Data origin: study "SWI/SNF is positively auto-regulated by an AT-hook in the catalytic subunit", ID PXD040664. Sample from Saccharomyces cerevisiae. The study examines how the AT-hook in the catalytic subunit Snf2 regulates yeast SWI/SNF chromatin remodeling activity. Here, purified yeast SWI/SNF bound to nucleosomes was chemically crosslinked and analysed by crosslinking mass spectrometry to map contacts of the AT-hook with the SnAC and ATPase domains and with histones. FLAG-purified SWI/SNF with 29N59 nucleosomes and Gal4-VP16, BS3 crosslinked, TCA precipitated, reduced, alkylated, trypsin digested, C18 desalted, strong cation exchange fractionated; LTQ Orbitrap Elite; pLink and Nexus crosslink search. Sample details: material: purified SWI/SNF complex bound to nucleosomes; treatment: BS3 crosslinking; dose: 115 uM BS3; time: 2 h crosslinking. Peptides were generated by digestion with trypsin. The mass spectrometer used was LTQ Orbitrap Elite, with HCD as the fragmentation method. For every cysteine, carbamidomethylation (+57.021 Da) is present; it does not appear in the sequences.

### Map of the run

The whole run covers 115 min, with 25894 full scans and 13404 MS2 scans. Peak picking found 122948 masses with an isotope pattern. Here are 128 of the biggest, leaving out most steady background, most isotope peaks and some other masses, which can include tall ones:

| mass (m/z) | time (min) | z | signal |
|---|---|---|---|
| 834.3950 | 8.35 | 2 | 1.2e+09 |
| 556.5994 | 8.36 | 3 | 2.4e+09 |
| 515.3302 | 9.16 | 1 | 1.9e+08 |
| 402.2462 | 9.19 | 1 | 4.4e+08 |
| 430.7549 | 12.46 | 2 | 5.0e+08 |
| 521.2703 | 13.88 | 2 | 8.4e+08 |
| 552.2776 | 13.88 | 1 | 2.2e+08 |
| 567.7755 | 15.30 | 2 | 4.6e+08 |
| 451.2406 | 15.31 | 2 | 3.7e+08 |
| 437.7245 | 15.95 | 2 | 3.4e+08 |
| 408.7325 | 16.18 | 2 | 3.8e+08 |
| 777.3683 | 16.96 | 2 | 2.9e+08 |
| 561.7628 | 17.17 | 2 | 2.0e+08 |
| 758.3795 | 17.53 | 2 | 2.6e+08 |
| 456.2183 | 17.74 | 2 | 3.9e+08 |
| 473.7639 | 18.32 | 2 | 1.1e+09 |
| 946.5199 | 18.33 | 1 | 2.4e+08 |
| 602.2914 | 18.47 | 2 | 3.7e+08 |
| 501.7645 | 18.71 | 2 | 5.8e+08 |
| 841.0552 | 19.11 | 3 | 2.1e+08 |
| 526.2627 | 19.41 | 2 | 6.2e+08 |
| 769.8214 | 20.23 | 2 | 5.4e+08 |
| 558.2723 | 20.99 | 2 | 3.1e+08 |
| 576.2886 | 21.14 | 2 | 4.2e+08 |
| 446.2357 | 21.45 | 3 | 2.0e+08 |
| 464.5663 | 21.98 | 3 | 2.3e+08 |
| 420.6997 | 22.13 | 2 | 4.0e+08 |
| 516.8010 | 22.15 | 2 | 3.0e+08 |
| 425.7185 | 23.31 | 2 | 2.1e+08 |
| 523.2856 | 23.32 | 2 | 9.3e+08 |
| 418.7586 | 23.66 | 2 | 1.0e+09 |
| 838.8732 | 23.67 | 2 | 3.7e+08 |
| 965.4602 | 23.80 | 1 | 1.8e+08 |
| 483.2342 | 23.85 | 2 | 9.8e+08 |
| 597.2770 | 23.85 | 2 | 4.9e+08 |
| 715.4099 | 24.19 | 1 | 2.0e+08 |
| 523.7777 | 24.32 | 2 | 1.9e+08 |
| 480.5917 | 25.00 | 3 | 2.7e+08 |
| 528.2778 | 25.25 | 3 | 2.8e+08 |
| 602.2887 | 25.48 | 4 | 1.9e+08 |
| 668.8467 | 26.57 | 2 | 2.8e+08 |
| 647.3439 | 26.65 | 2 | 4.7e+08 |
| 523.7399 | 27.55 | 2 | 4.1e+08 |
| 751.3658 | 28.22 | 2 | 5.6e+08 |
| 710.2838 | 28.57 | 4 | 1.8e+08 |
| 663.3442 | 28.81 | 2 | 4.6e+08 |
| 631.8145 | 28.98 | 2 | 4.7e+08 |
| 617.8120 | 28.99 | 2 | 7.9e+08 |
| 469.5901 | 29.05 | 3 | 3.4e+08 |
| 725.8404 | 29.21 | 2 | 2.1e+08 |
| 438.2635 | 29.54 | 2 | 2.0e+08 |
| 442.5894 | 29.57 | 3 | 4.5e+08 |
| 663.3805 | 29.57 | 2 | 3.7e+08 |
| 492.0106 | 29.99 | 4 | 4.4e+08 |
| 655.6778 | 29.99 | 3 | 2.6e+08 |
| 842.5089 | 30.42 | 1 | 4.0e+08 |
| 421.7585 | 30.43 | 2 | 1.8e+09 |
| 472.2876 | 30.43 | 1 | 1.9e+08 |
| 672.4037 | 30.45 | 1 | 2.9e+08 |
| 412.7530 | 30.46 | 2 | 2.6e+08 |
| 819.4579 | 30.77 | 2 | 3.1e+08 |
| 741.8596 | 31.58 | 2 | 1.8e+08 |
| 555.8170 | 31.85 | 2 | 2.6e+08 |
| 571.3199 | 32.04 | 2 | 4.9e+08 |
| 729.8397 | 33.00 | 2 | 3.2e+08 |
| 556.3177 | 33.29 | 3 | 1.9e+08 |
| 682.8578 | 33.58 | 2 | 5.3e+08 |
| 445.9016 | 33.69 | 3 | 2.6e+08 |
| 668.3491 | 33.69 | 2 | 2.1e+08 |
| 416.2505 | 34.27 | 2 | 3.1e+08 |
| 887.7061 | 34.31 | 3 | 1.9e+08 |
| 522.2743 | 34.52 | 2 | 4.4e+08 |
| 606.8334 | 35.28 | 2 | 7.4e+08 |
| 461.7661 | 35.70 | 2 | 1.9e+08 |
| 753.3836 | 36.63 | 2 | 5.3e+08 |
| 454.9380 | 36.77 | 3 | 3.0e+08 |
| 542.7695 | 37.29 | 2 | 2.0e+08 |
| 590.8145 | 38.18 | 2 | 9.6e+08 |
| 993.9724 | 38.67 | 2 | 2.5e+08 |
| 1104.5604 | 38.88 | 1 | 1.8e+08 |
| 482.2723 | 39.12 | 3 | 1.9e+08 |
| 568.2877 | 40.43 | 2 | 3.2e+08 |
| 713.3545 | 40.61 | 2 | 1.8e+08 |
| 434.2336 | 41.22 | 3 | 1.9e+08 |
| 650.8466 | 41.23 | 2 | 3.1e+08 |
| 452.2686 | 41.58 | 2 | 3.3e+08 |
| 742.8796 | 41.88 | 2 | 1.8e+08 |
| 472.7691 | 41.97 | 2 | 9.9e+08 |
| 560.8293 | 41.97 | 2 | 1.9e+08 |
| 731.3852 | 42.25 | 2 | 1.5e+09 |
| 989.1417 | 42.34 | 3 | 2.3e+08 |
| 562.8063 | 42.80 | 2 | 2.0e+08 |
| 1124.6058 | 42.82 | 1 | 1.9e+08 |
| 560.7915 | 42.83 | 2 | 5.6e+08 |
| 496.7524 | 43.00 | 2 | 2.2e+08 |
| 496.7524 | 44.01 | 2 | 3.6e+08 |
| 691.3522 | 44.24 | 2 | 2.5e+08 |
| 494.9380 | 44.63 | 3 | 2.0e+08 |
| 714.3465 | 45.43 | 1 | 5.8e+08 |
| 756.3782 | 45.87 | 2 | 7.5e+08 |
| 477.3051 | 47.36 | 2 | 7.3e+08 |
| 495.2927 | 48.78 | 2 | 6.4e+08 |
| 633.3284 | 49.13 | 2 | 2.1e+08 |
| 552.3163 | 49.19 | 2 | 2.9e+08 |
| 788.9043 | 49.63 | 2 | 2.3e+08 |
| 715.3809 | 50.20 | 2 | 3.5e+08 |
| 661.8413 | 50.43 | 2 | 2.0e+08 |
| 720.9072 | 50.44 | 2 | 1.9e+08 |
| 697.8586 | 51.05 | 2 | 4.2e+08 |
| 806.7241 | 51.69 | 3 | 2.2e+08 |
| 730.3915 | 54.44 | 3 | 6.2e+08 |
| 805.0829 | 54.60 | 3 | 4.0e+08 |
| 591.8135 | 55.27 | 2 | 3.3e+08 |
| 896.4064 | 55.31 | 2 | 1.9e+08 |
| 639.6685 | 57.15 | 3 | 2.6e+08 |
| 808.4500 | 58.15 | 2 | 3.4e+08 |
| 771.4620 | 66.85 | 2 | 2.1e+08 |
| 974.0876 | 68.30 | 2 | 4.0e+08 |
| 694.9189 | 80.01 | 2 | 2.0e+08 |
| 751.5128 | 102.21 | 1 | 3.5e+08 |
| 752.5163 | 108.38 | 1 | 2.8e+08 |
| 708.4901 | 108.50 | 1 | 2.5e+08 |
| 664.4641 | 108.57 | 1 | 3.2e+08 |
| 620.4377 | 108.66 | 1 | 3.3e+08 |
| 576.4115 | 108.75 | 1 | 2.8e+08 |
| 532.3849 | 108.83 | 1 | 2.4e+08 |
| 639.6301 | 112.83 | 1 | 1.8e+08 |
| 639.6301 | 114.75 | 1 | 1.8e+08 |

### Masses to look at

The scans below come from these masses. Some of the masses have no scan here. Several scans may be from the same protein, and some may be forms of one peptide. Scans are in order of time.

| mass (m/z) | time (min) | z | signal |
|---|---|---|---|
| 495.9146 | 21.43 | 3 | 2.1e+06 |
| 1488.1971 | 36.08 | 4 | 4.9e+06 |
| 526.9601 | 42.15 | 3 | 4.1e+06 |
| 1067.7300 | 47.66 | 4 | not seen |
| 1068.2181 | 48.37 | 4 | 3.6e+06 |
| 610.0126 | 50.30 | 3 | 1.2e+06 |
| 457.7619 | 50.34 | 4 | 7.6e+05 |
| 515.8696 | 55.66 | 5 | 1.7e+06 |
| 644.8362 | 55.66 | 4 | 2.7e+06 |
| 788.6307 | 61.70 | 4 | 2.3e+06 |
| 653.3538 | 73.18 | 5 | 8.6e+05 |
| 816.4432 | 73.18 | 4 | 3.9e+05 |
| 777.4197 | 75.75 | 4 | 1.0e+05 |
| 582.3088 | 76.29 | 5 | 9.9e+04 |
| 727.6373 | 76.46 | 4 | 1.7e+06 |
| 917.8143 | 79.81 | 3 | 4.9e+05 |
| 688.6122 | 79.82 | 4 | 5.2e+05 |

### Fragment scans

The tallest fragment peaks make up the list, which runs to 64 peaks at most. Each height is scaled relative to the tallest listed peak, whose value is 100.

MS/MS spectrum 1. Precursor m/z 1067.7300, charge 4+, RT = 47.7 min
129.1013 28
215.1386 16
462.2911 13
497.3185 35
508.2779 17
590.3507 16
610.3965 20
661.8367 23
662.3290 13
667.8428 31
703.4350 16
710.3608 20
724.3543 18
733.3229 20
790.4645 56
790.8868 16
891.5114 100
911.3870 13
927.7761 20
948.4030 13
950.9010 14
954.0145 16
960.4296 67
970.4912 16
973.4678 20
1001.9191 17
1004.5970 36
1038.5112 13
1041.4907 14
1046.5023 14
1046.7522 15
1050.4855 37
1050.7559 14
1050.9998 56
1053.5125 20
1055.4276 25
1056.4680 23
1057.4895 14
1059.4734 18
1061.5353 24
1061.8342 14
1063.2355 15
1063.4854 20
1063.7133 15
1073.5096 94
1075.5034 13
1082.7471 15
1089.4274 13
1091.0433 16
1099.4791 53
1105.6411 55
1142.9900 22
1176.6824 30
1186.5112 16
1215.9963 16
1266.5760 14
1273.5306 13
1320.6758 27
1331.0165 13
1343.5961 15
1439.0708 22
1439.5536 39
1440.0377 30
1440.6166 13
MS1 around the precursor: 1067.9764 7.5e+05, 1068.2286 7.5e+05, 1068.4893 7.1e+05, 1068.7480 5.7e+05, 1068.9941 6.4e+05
Peak identities:
* 891.5114 = y8
* 790.4645 = y7
* 1105.6411 = y10
* 1004.5970 = y9
* 1176.6824 = y11
* 129.1013 = y1-H2O
* 703.4350 = y6
* 590.3507 = y5
* 1215.9963 = b23++
* 462.2911 = y4
* 1331.0165 = b25++
Call: SSGDNSGSDGKNDDDVNRNGFYEDDSESQATLTSLQTTLK (confidence 90%)

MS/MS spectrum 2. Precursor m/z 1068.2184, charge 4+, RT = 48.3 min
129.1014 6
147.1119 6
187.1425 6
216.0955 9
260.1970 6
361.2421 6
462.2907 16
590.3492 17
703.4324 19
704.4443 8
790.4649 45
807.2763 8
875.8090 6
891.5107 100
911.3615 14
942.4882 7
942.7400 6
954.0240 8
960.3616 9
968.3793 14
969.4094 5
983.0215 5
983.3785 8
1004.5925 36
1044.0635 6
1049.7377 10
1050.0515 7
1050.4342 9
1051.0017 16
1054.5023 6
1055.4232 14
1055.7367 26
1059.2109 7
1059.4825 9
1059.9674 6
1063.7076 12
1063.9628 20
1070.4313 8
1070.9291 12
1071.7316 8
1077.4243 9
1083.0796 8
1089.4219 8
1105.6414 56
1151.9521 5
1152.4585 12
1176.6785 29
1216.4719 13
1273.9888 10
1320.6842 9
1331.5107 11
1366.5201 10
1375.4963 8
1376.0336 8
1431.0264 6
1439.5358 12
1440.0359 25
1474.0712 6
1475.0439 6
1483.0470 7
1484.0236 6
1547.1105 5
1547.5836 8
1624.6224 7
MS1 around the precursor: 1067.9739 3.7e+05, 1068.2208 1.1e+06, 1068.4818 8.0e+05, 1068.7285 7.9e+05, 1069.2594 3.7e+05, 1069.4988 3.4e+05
Peak identities:
* 891.5107 = y8
* 1105.6414 = y10
* 790.4649 = y7
* 1004.5925 = y9
* 1176.6785 = y11
* 1440.0359 = b27++ isotope
* 1063.9628 = precursor-NH3++++ isotope
* 703.4324 = y6
* 590.3492 = y5
* 462.2907 = y4
* 968.3793 = b19++
* 911.3615 = b18++
* 1216.4719 = b23++
* 1152.4585 = b22++ isotope
* 1070.9291 = b21++ isotope
* 1063.7076 = precursor-NH3++++
* 1439.5358 = b27++
* 1331.5107 = b25++
* 1366.5201 = b26-NH3++
* 1273.9888 = b24++
* 216.0955 = internal-SQ
* 1070.4313 = b21++
* 807.2763 = b9
* 1483.0470 = b28++
* 1624.6224 = b31-NH3++
* 129.1014 = y1-H2O
* 147.1119 = y1
* 1431.0264 = b27-NH3++
* 1474.0712 = b28-H2O++
* 361.2421 = y3
* 260.1970 = y2
* 1151.9521 = b22++
Call: SSGDNSGSDGKN[+0.9840]DDDVNRNGFYEDDSESQATLTSLQTTLK picked at isotope +1 (confidence 70%); SSGDNSGSDGKNDDDVNRN[+0.9840]GFYEDDSESQ[+0.9840]ATLTSLQTTLK (confidence 10%); something unlisted (confidence 20%)

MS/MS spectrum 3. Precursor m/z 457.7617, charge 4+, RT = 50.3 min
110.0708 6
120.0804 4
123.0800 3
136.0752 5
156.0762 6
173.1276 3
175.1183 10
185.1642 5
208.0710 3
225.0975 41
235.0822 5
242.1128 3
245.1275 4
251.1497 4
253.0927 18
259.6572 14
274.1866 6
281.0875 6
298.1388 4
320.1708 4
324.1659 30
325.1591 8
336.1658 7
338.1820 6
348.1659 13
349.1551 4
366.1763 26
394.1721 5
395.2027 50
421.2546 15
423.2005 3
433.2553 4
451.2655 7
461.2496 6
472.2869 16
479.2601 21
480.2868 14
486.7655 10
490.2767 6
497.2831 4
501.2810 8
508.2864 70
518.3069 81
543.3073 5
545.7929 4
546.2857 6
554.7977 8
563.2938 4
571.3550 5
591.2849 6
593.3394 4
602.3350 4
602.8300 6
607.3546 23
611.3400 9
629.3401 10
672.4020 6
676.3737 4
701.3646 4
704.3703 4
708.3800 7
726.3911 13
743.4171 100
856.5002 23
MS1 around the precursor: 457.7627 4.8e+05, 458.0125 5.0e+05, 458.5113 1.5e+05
Peak identities:
* 743.4171 = y6
* 518.3069 = y4
* 508.2864 = b5
* 395.2027 = b4
* 225.0975 = b2
* 324.1659 = b3
* 366.1763 = internal-IN[+0.9840]H
* 856.5002 = y7
* 607.3546 = b6
* 479.2601 = internal-IN[+0.9840]HL
* 253.0927 = internal-N[+0.9840]H
* 421.2546 = y3
* 259.6572 = y4++
* 726.3911 = y6-NH3
* 175.1183 = y1
* 486.7655 = b9++
* 629.3401 = y5-NH3
* 611.3400 = y10++
* 501.2810 = y4-NH3
* 554.7977 = y9++
* 602.8300 = y10-NH3++
* 110.0708 = immonium H
* 546.2857 = y9-NH3++
* 274.1866 = y2
* 490.2767 = b5-H2O
* 543.3073 = b10++
* 497.2831 = y8++
* 120.0804 = immonium F
* 251.1497 = internal-HL
* 245.1275 = internal-PF
Call: SHVALVIN[+0.9840]HLPQPFVR (confidence 99%)

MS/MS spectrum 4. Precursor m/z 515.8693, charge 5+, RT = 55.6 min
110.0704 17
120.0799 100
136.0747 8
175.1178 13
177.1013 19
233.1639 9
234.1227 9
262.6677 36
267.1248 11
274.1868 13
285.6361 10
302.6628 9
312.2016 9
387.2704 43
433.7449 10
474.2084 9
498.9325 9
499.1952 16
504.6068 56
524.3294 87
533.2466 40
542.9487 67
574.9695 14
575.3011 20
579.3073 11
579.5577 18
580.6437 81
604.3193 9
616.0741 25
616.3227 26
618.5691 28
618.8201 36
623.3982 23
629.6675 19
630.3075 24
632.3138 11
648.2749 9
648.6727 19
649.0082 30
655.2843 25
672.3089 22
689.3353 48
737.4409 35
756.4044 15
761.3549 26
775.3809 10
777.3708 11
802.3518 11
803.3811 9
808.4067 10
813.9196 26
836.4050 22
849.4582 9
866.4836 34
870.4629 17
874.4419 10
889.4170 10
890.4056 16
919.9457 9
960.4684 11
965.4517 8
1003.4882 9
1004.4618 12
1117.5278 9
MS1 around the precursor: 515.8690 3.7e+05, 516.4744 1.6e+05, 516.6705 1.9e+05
Peak identities:
* 120.0799 = immonium F
* 524.3294 = y4
* 580.6437 = y14+++
* 542.9487 = y13+++
* 504.6068 = y12+++
* 689.3353 = b6
* 387.2704 = y3
* 533.2466 = b4
* 262.6677 = y4++
* 737.4409 = y6
* 866.4836 = y7
* 649.0082 = y16+++ isotope
* 813.9196 = y13++
* 623.3982 = y5
* 672.3089 = b6-NH3
* 836.4050 = b7
* 629.6675 = y15+++
* 648.6727 = y16+++
* 110.0704 = immonium H
* 870.4629 = y14++
* 756.4044 = y12++
* 175.1178 = y1
* 274.1868 = y2
* 632.3138 = b5
* 267.1248 = b4++
* 433.7449 = y7++
* 808.4067 = a7
* 234.1227 = a2
* 312.2016 = y5++
* 849.4582 = y7-NH3
* 604.3193 = a5
* 919.9457 = b15++
Call: NFRDVGFLDNRDFIENVHLVR (confidence 99%)

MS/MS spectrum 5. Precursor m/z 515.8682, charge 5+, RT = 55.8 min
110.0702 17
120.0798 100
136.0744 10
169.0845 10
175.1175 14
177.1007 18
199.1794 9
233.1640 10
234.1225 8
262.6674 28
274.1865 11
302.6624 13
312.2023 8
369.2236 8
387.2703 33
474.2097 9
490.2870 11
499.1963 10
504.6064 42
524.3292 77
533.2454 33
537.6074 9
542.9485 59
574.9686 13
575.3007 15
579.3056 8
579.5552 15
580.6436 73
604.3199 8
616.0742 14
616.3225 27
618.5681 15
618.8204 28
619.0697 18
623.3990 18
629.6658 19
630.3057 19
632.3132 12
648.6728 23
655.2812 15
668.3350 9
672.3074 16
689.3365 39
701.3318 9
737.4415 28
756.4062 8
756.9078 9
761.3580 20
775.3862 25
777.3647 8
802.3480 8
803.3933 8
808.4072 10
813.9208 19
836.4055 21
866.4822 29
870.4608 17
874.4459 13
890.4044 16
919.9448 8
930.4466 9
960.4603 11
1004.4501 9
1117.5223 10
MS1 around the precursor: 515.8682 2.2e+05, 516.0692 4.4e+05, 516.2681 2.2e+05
Same precursor as scan 4 and at about the same time. Recurring here: scan 4's y12++, y12+++, y13++, y13+++, y14++, y14+++, y15+++ and y16+++.
Peak identities:
* 120.0798 = immonium F
* 524.3292 = y4
* 580.6436 = y14+++
* 542.9485 = y13+++
* 504.6064 = y12+++
* 689.3365 = b6
* 387.2703 = y3
* 533.2454 = b4
* 866.4822 = y7
* 262.6674 = y4++
* 737.4415 = y6
* 648.6728 = y16+++
* 836.4055 = b7
* 629.6658 = y15+++
* 813.9208 = y13++
* 623.3990 = y5
* 110.0702 = immonium H
* 870.4608 = y14++
* 672.3074 = b6-NH3
* 175.1175 = y1
* 632.3132 = b5
* 274.1865 = y2
* 490.2870 = y8++
* 808.4072 = a7
* 756.9078 = y12++ isotope
* 919.9448 = b15++
* 369.2236 = y6++
* 604.3199 = a5
* 756.4062 = y12++
* 312.2023 = y5++
* 234.1225 = a2
Call: NFRDVGFLDNRDFIENVHLVR (confidence 99%)

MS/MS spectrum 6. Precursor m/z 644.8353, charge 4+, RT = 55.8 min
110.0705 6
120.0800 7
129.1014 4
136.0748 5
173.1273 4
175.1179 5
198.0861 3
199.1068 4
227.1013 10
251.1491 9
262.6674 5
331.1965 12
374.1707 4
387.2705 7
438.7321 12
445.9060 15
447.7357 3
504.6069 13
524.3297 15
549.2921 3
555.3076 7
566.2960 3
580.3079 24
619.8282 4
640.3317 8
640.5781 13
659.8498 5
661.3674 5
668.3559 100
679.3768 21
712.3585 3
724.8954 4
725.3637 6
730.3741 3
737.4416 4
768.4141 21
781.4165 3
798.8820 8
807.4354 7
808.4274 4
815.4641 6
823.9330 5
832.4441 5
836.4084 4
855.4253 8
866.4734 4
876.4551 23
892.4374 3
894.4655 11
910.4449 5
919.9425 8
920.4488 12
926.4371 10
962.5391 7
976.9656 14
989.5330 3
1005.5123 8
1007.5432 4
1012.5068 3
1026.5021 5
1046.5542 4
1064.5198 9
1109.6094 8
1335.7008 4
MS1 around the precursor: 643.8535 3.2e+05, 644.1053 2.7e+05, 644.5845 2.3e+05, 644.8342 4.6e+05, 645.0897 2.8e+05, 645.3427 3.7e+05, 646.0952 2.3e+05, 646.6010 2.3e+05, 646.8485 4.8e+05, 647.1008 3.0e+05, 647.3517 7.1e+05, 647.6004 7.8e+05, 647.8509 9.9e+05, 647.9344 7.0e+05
Peak identities:
* 524.3297 = y4
* 976.9656 = b16++
* 640.5781 = precursor-NH3++++ isotope
* 504.6069 = y12+++
* 920.4488 = b15++ isotope
* 1064.5198 = b9
* 1109.6094 = y9-NH3
* 855.4253 = b14++
* 640.3317 = precursor-NH3++++
* 919.9425 = b15++
* 798.8820 = b13++
* 120.0800 = immonium F
* 387.2705 = y3
* 962.5391 = y8-NH3
* 555.3076 = y9-NH3++
* 110.0705 = immonium H
* 262.6674 = y4++
* 1026.5021 = b17++
* 175.1179 = y1
* 836.4084 = b7
* 866.4734 = y7
* 737.4416 = y6
Call: NFRDVGFLDNRDFIENVHLVR picked at isotope +1 (confidence 90%)

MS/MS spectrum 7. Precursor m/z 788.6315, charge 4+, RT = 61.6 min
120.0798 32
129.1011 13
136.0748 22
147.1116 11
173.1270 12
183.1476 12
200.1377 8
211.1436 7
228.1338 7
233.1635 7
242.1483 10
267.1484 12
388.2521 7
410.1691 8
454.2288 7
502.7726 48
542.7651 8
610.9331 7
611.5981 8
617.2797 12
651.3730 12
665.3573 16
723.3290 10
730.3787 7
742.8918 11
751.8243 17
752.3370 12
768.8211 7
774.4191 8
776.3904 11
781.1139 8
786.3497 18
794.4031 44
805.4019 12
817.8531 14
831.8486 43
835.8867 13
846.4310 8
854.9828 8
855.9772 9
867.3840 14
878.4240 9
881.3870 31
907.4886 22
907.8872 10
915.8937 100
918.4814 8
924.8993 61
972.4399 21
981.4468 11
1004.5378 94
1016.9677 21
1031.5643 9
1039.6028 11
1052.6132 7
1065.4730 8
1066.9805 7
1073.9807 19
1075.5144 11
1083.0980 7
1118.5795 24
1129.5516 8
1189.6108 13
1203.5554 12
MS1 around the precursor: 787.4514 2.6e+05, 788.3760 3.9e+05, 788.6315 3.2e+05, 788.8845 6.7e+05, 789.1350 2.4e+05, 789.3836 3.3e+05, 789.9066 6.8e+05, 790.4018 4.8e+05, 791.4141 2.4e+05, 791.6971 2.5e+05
Peak identities:
* 915.8937 = b15-H2O++
* 1004.5378 = y8
* 924.8993 = b15++
* 502.7726 = y8++
* 794.4031 = y6
* 831.8486 = b13++
* 120.0798 = immonium F
* 881.3870 = b14++
* 1118.5795 = y9
* 136.0748 = immonium Y
* 907.4886 = y7
* 972.4399 = b16-H2O++
* 1016.9677 = b17++
* 1073.9807 = b18++
* 751.8243 = b12++
* 665.3573 = y5
* 867.3840 = b22+++
* 129.1011 = y1-H2O
* 1189.6108 = y10
* 267.1484 = a2
* 1203.5554 = b9
* 183.1476 = internal-PL-CO
* 776.3904 = y6-H2O
* 981.4468 = b16++
* 147.1116 = y1
* 723.3290 = b11++
* 242.1483 = internal-LQ
* 200.1377 = internal-IN-CO
* 410.1691 = b3
* 1065.4730 = b18-NH3++
* 730.3787 = internal-PLENYL
* 388.2521 = y3
* 228.1338 = internal-IN
* 211.1436 = internal-PL
* 454.2288 = internal-NPLE
Call: FFDVCFHHINQGCVSIANPLENYLQK picked at isotope +1 (confidence 99%)

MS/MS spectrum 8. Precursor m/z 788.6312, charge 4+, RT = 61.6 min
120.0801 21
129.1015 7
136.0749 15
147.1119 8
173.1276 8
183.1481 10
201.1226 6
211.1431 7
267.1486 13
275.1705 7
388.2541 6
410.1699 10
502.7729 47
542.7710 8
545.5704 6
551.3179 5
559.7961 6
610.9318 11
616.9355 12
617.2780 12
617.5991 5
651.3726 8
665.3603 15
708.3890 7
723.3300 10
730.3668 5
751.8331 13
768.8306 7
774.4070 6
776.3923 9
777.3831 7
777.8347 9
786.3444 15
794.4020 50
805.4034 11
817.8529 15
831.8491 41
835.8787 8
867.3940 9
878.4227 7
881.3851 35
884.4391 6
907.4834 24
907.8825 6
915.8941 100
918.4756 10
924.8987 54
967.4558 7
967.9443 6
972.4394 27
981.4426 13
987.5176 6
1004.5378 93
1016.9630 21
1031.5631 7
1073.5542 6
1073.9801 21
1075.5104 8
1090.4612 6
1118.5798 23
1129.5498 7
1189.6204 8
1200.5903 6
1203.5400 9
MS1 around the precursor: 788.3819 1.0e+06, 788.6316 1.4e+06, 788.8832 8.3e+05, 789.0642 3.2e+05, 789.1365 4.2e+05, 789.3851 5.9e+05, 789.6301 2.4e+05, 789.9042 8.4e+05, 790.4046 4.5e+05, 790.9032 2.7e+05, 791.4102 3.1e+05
Peak identities:
* 915.8941 = b15-H2O++
* 1004.5378 = y8
* 924.8987 = b15++
* 794.4020 = y6
* 502.7729 = y8++
* 831.8491 = b13++
* 881.3851 = b14++
* 972.4394 = b16-H2O++
* 907.4834 = y7
* 1118.5798 = y9
* 1073.9801 = b18++
* 1016.9630 = b17++
* 120.0801 = immonium F
* 665.3603 = y5
* 136.0749 = immonium Y
* 267.1486 = a2
* 981.4426 = b16++
* 751.8331 = b12++
* 616.9355 = b15+++
* 410.1699 = b3
* 183.1481 = internal-PL-CO
* 723.3300 = b11++
* 867.3940 = b22+++
* 776.3923 = y6-H2O
* 1203.5400 = b9
* 1189.6204 = y10
* 173.1276 = internal-SI-CO
* 147.1119 = y1
* 129.1015 = y1-H2O
* 777.3831 = y6-NH3
* 211.1431 = internal-PL
* 275.1705 = y2
* 987.5176 = y8-NH3
* 388.2541 = y3
* 1090.4612 = b8
* 559.7961 = y9++
* 201.1226 = internal-SI
* 551.3179 = y4
Call: FFDVCFHHINQGCVSIANPLENYLQK picked at isotope +1 (confidence 99%)

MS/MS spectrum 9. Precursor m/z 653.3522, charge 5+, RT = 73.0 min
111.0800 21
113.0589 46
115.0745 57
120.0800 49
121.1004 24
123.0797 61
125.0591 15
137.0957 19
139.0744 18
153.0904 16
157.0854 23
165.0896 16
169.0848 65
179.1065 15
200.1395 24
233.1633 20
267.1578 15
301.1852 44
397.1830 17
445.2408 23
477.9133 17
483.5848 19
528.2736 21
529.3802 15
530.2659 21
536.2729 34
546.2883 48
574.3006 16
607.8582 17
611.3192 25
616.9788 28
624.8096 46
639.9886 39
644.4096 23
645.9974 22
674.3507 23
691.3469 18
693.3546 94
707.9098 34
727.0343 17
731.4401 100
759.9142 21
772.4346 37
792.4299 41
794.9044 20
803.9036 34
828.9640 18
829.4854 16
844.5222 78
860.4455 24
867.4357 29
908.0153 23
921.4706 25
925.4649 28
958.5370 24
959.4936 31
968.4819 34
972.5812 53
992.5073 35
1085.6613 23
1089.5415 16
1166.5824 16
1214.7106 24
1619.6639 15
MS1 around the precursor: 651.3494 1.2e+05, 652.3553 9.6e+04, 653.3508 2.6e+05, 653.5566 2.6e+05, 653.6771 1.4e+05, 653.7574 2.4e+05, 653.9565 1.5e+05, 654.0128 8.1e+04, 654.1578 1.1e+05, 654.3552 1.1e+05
Peak identities:
* 731.4401 = y6
* 844.5222 = y7
* 972.5812 = y8
* 624.8096 = b11++
* 772.4346 = y13++
* 992.5073 = b9-H2O
* 536.2729 = b15+++
* 968.4819 = b18++
* 803.9036 = b15++
* 707.9098 = y12++
* 616.9788 = b17+++
* 1214.7106 = y10
* 860.4455 = b16++
* 958.5370 = y17++
* 200.1395 = a2
* 674.3507 = b12++
* 644.4096 = y5
* 1085.6613 = y9
* 908.0153 = y16++
* 645.9974 = b18+++
* 794.9044 = b15-H2O++
* 483.5848 = b13+++
* 607.8582 = y10++
* 1089.5415 = b20++
* 529.3802 = y4
Call: NLKEM[+15.9949]AHLGTHVTSAIESIELQISDLLKR (confidence 98%)

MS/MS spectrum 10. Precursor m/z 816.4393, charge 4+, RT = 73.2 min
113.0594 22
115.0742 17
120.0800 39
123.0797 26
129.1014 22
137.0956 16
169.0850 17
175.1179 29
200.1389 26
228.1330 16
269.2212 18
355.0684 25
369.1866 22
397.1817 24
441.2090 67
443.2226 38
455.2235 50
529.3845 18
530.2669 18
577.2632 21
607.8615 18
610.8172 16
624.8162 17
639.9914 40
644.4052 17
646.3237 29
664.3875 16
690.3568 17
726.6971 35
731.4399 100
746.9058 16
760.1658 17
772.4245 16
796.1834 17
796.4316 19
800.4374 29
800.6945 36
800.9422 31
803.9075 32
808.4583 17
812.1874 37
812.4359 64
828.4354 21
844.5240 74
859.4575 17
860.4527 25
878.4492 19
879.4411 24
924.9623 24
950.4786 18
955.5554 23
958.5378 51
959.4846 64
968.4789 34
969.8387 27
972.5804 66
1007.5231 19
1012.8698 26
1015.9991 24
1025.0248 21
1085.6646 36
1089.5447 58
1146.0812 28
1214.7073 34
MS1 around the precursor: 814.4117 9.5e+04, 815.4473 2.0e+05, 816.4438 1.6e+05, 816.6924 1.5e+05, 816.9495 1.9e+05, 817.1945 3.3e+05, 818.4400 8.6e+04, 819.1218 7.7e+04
Same neutral mass as scan 9, at another charge and at about the same time. The peaks in common include scan 9's y6, y7, y8, y9, y10, y10++, y13++ and y17++.
Peak identities:
* 731.4399 = y6
* 844.5240 = y7
* 972.5804 = y8
* 959.4846 = b18-H2O++
* 812.4359 = precursor-NH3++++ isotope
* 1089.5447 = b20++
* 958.5378 = y17++
* 812.1874 = precursor-NH3++++
* 1085.6646 = y9
* 800.6945 = precursor-CH4SO++++ isotope
* 726.6971 = b20+++
* 1214.7073 = y10
* 968.4789 = b18++
* 803.9075 = b15++
* 800.9422 = precursor-CH4SO++++ 2nd isotope
* 800.4374 = precursor-CH4SO++++
* 175.1179 = y1
* 1146.0812 = b21++
* 969.8387 = y26+++
* 200.1389 = a2
* 860.4527 = b16++
* 924.9623 = b17++
* 955.5554 = y8-NH3
* 1025.0248 = b19++
* 529.3845 = y4
* 607.8615 = y10++
* 624.8162 = b11++
* 644.4052 = y5
* 808.4583 = y22+++
* 228.1330 = b2
* 772.4245 = y13++
Call: NLKEM[+15.9949]AHLGTHVTSAIESIELQISDLLKR (confidence 98%)

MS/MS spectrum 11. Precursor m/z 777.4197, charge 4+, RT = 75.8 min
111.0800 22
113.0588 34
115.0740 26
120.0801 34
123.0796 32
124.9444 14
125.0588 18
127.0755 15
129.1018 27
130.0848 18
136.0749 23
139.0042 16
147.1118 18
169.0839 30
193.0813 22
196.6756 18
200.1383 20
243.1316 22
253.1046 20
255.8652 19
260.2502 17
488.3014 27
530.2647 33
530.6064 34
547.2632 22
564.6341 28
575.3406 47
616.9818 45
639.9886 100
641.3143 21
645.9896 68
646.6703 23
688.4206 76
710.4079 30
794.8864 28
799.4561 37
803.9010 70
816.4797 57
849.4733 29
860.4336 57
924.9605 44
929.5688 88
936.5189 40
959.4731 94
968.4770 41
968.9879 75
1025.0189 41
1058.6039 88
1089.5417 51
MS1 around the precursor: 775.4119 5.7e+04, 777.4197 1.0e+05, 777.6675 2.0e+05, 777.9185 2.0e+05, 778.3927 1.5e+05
Relative to scan 9, this peptide measures about 156.07 Da lighter. Recurring here: scan 9's b15++, b16++, b17+++, b18++, b18+++ and b20++. Shifted by that mass: scan 9's y9 to 929.5688 (y8 here).
Peak identities:
* 959.4731 = b18-H2O++
* 1058.6039 = y9
* 929.5688 = y8
* 688.4206 = y6
* 803.9010 = b15++
* 645.9896 = b18+++
* 816.4797 = y7
* 860.4336 = b16++
* 1089.5417 = b20++
* 575.3406 = y5
* 616.9818 = b17+++
* 924.9605 = b17++
* 1025.0189 = b19++
* 968.4770 = b18++
* 799.4561 = y7-NH3
* 794.8864 = b15-H2O++
* 488.3014 = y4
* 129.1018 = y1-H2O
* 243.1316 = internal-IE
* 200.1383 = a2
* 130.0848 = y1-NH3
* 147.1118 = y1
Call: NLKEM[+15.9949]AHLGTHVTSAIESIELQISDLLK (confidence 90%)

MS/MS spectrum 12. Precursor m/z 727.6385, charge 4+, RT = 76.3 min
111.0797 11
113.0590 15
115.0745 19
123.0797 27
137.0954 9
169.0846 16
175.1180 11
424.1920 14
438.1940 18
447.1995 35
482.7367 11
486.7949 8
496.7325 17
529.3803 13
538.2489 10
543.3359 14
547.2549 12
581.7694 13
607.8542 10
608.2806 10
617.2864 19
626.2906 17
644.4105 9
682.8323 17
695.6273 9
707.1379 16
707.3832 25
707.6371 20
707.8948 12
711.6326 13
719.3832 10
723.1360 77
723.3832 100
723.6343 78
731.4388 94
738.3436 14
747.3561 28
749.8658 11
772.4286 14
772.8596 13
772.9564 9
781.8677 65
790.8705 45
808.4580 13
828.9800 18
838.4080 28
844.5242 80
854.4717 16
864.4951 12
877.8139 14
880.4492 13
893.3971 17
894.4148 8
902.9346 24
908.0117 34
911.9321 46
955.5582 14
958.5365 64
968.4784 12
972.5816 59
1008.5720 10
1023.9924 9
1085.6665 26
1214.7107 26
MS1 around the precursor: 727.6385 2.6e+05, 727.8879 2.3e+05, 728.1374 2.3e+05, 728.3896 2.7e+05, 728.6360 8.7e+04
Relative to scan 9, the neutral mass is about 355.20 Da lighter. The peaks in common include that scan's y7, y8, y9, y10, y10++, y13++, y16++ and y17++. Moved by the same mass, divided by the ion's charge: scan 9's b11++ to 447.1995 (b8++ here), b15++ to 626.2906 (b12++ here), b16++ to 682.8323 (b13++ here), b18++ to 790.8705 (b15++ here), b20++ to 911.9321 (b17++ here).
Peak identities:
* 723.3832 = precursor-NH3++++
* 731.4388 = y6
* 844.5242 = y7
* 723.6343 = precursor-NH3++++ isotope
* 723.1360 = precursor-H2O++++
* 781.8677 = b15-H2O++
* 958.5365 = y17++
* 972.5816 = y8
* 911.9321 = b17++
* 790.8705 = b15++
* 447.1995 = b8++
* 908.0117 = y16++
* 747.3561 = b14++
* 838.4080 = b16-H2O++
* 1214.7107 = y10
* 1085.6665 = y9
* 902.9346 = b17-H2O++
* 617.2864 = b12-H2O++
* 828.9800 = y14++
* 438.1940 = b8-H2O++
* 626.2906 = b12++
* 893.3971 = b8
* 496.7325 = b9++
* 682.8323 = b13++
* 772.4286 = y13++
* 738.3436 = b14-H2O++
* 877.8139 = y24+++
* 543.3359 = y9++
* 955.5582 = y8-NH3
* 808.4580 = y22+++
* 711.6326 = precursor-CH4SO++++
* 529.3803 = y4
* 581.7694 = b11-H2O++
* 968.4784 = b18++
* 864.4951 = y15++
* 547.2549 = b10++
* 175.1180 = y1
* 607.8542 = y10++
* 538.2489 = b10-H2O++
* 644.4105 = y5
* 1023.9924 = b19-NH3++
* 486.7949 = y8++
Call: EM[+15.9949]AHLGTHVTSAIESIELQISDLLKR (confidence 98%)

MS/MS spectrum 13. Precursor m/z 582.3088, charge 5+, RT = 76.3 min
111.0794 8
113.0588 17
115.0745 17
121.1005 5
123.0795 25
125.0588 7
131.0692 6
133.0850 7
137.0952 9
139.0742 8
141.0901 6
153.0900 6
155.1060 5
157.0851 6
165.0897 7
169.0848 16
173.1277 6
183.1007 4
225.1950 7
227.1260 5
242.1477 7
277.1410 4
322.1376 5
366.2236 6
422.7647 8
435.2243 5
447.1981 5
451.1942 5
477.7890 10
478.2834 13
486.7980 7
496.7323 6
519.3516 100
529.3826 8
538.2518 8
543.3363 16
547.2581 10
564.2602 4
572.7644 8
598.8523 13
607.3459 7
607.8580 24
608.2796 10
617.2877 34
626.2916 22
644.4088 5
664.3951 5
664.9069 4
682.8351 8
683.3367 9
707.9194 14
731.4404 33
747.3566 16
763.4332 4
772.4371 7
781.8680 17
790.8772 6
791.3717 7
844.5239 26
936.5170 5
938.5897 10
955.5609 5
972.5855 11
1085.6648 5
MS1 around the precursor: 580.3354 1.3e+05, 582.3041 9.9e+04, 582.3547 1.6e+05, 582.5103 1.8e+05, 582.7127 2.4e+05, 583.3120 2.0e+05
The same neutral mass as scan 12, in a different charge state and at about the same time. Recurring here: scan 12's y6, y7, y8, y8++, y9, y9++, y10++ and y13++.
Peak identities:
* 617.2877 = b12-H2O++
* 731.4404 = y6
* 844.5239 = y7
* 607.8580 = y10++
* 626.2916 = b12++
* 781.8680 = b15-H2O++
* 543.3363 = y9++
* 747.3566 = b14++
* 707.9194 = y12++
* 478.2834 = y8-NH3++
* 598.8523 = y10-H2O++
* 972.5855 = y8
* 547.2581 = b10++
* 477.7890 = y8-H2O++
* 683.3367 = b13++ isotope
* 529.3826 = y4
* 682.8351 = b13++
* 538.2518 = b10-H2O++
* 422.7647 = y7++
* 791.3717 = b15++ isotope
* 772.4371 = y13++
* 486.7980 = y8++
* 242.1477 = internal-LQ
* 496.7323 = b9++
* 790.8772 = b15++
* 366.2236 = y6++
* 1085.6648 = y9
* 664.3951 = y11++
* 644.4088 = y5
* 955.5609 = y8-NH3
* 447.1981 = b8++
* 763.4332 = y13-H2O++
Call: EM[+15.9949]AHLGTHVTSAIESIELQISDLLKR (confidence 95%)

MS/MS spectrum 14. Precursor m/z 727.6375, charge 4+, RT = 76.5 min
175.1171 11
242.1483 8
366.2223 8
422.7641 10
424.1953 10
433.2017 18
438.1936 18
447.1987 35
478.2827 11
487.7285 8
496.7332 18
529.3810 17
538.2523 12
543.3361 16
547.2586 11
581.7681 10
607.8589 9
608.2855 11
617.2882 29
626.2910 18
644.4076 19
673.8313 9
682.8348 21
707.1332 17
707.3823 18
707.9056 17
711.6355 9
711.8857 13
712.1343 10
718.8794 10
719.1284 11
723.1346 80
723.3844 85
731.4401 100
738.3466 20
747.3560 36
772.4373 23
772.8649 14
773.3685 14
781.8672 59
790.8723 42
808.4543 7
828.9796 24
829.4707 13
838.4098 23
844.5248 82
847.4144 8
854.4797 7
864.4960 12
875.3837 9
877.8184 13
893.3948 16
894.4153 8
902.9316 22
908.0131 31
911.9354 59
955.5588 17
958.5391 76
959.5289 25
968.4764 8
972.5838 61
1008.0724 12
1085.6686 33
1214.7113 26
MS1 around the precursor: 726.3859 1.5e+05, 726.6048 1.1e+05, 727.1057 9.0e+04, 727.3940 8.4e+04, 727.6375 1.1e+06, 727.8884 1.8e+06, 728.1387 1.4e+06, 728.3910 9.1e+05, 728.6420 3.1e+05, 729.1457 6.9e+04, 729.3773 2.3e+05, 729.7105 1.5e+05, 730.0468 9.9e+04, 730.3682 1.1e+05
Same precursor as scan 12 and at about the same time. Shared peaks include that scan's y10++, y13++, y14++, y15++, y16++, y17++, y22+++ and y24+++.
Peak identities:
* 731.4401 = y6
* 723.3844 = precursor-NH3++++
* 844.5248 = y7
* 723.1346 = precursor-H2O++++
* 958.5391 = y17++
* 972.5838 = y8
* 911.9354 = b17++
* 781.8672 = b15-H2O++
* 790.8723 = b15++
* 747.3560 = b14++
* 447.1987 = b8++
* 1085.6686 = y9
* 908.0131 = y16++
* 617.2882 = b12-H2O++
* 1214.7113 = y10
* 828.9796 = y14++
* 838.4098 = b16-H2O++
* 772.4373 = y13++
* 902.9316 = b17-H2O++
* 682.8348 = b13++
* 738.3466 = b14-H2O++
* 644.4076 = y5
* 626.2910 = b12++
* 496.7332 = b9++
* 438.1936 = b8-H2O++
* 955.5588 = y8-NH3
* 529.3810 = y4
* 893.3948 = b8
* 543.3361 = y9++
* 877.8184 = y24+++
* 711.8857 = precursor-CH4SO++++ isotope
* 1008.0724 = y18++
* 538.2523 = b10-H2O++
* 864.4960 = y15++
* 547.2586 = b10++
* 175.1171 = y1
* 478.2827 = y8-NH3++
* 581.7681 = b11-H2O++
* 712.1343 = precursor-CH4SO++++ 2nd isotope
* 422.7641 = y7++
* 673.8313 = b13-H2O++
* 875.3837 = b8-H2O
* 711.6355 = precursor-CH4SO++++
* 607.8589 = y10++
* 487.7285 = b9-H2O++
* 968.4764 = b18++
* 847.4144 = b16++
* 242.1483 = internal-LQ
* 366.2223 = y6++
* 808.4543 = y22+++
Call: EM[+15.9949]AHLGTHVTSAIESIELQISDLLKR (confidence 98%)

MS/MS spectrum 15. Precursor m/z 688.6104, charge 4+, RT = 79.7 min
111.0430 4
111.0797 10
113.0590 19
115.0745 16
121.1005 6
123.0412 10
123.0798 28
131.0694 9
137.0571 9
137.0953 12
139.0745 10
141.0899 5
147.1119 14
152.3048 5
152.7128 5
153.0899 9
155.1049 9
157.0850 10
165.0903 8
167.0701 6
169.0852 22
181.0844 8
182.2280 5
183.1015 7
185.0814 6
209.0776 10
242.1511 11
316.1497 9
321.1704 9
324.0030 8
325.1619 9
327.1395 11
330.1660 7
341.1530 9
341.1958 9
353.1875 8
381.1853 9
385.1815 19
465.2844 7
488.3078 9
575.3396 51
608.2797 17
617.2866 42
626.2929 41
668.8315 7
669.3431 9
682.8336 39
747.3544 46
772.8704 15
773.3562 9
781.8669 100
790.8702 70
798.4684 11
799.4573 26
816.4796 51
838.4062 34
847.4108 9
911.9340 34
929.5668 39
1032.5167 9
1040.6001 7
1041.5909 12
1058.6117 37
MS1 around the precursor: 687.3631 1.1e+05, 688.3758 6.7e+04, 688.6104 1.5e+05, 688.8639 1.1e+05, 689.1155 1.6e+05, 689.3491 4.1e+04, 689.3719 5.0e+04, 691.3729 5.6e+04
Compared with scan 13, the neutral mass is about 156.10 Da lighter. Shared peaks include that scan's b12++, b13++, b14++ and b15++. Moved by the same mass, divided by the ion's charge: scan 13's y5 to 488.3078 (y4 here), y6 to 575.3396 (y5 here), y8 to 816.4796 (y7 here), y9 to 929.5668 (y8 here), y9++ to 465.2844 (y8++ here).
Peak identities:
* 781.8669 = b15-H2O++
* 790.8702 = b15++
* 816.4796 = y7
* 575.3396 = y5
* 747.3544 = b14++
* 617.2866 = b12-H2O++
* 626.2929 = b12++
* 929.5668 = y8
* 682.8336 = b13++
* 1058.6117 = y9
* 911.9340 = b17++
* 838.4062 = b16-H2O++
* 799.4573 = y7-NH3
* 147.1119 = y1
* 1041.5909 = y9-NH3
* 242.1511 = internal-LQ
* 798.4684 = y7-H2O
* 1032.5167 = b19++
* 316.1497 = internal-ISD
* 488.3078 = y4
* 847.4108 = b16++
* 1040.6001 = y9-H2O
* 465.2844 = y8++
* 330.1660 = internal-IES
Call: EM[+15.9949]AHLGTHVTSAIESIELQISDLLK (confidence 90%)

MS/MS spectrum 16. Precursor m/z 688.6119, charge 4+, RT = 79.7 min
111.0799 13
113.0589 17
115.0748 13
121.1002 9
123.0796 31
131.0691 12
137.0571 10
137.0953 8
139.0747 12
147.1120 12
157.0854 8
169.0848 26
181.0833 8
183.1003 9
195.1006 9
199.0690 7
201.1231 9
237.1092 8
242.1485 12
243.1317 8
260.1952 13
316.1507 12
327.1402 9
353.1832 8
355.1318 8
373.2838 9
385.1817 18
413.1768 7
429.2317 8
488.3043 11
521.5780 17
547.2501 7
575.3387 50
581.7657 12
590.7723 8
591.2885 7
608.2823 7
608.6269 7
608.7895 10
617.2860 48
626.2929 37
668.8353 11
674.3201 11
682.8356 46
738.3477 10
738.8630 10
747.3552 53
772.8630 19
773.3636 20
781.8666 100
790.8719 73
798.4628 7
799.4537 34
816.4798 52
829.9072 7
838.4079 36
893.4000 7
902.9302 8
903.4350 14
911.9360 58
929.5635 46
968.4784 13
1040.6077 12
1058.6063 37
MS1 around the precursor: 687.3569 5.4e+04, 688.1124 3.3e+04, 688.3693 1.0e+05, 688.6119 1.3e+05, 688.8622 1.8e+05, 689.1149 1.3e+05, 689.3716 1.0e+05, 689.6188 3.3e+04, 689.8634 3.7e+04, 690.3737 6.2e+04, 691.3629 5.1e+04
Same precursor as scan 15 and at about the same time. Shared peaks include that scan's b15++, b17++, y1, y4, y5, y7, y8 and y9.
Peak identities:
* 781.8666 = b15-H2O++
* 790.8719 = b15++
* 911.9360 = b17++
* 747.3552 = b14++
* 816.4798 = y7
* 575.3387 = y5
* 617.2860 = b12-H2O++
* 682.8356 = b13++
* 929.5635 = y8
* 626.2929 = b12++
* 1058.6063 = y9
* 838.4079 = b16-H2O++
* 799.4537 = y7-NH3
* 903.4350 = b17-H2O++ isotope
* 968.4784 = b18++
* 260.1952 = y2
* 581.7657 = b11-H2O++
* 1040.6077 = y9-H2O
* 242.1485 = internal-LQ
* 147.1120 = y1
* 316.1507 = internal-ISD
* 488.3043 = y4
* 738.3477 = b14-H2O++
* 201.1231 = internal-VT
* 373.2838 = y3
* 902.9302 = b17-H2O++
* 429.2317 = internal-ISDL
* 243.1317 = internal-IE
* 590.7723 = b11++
* 798.4628 = y7-H2O
* 591.2885 = b6-CH4SO
* 608.2823 = b17+++
* 893.4000 = b8
* 547.2501 = b10++
Call: EM[+15.9949]AHLGTHVTSAIESIELQISDLLK (confidence 98%)

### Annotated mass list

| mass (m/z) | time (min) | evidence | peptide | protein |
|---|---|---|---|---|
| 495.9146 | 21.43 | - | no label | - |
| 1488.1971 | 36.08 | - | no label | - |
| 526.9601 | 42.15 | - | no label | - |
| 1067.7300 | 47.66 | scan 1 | SSGDNSGSDGKNDDDVNRNGFYEDDSESQATLTSLQTTLK | PDR1 |
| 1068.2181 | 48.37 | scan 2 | SSGDNSGSDGKN[+0.9840]DDDVNRNGFYEDDSESQATLTSLQTTLK picked at isotope +1 (uncertain) | PDR1, if the peptide is right |
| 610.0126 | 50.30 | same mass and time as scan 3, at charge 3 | SHVALVIN[+0.9840]HLPQPFVR | PDR1 |
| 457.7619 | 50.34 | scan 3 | SHVALVIN[+0.9840]HLPQPFVR | PDR1 |
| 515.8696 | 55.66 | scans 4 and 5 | NFRDVGFLDNRDFIENVHLVR | PDR1 |
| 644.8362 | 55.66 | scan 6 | NFRDVGFLDNRDFIENVHLVR picked at isotope +1 | PDR1 |
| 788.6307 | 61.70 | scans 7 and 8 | FFDVCFHHINQGCVSIANPLENYLQK picked at isotope +1 | PDR1 |
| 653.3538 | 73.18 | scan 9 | NLKEM[+15.9949]AHLGTHVTSAIESIELQISDLLKR | PDR1 |
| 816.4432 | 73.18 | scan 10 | NLKEM[+15.9949]AHLGTHVTSAIESIELQISDLLKR | PDR1 |
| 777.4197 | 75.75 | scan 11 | NLKEM[+15.9949]AHLGTHVTSAIESIELQISDLLK | PDR1 |
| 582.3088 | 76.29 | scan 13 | EM[+15.9949]AHLGTHVTSAIESIELQISDLLKR | PDR1 |
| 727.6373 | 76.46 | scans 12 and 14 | EM[+15.9949]AHLGTHVTSAIESIELQISDLLKR | PDR1 |
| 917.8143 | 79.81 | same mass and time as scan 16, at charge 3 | EM[+15.9949]AHLGTHVTSAIESIELQISDLLK | PDR1 |
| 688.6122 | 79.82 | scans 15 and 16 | EM[+15.9949]AHLGTHVTSAIESIELQISDLLK | PDR1 |

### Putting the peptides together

- Scans 1, 3, 4, 5, 6, 7, 8, 9, 10, 11, 12, 13, 14, 15 and 16: 8 peptides of Transcription factor PDR1 (PDR1, P12383). These scans cover residues 138-206, 311-336, 360-375 and 559-579 of its 1068 residues. Scan 2 may belong here too.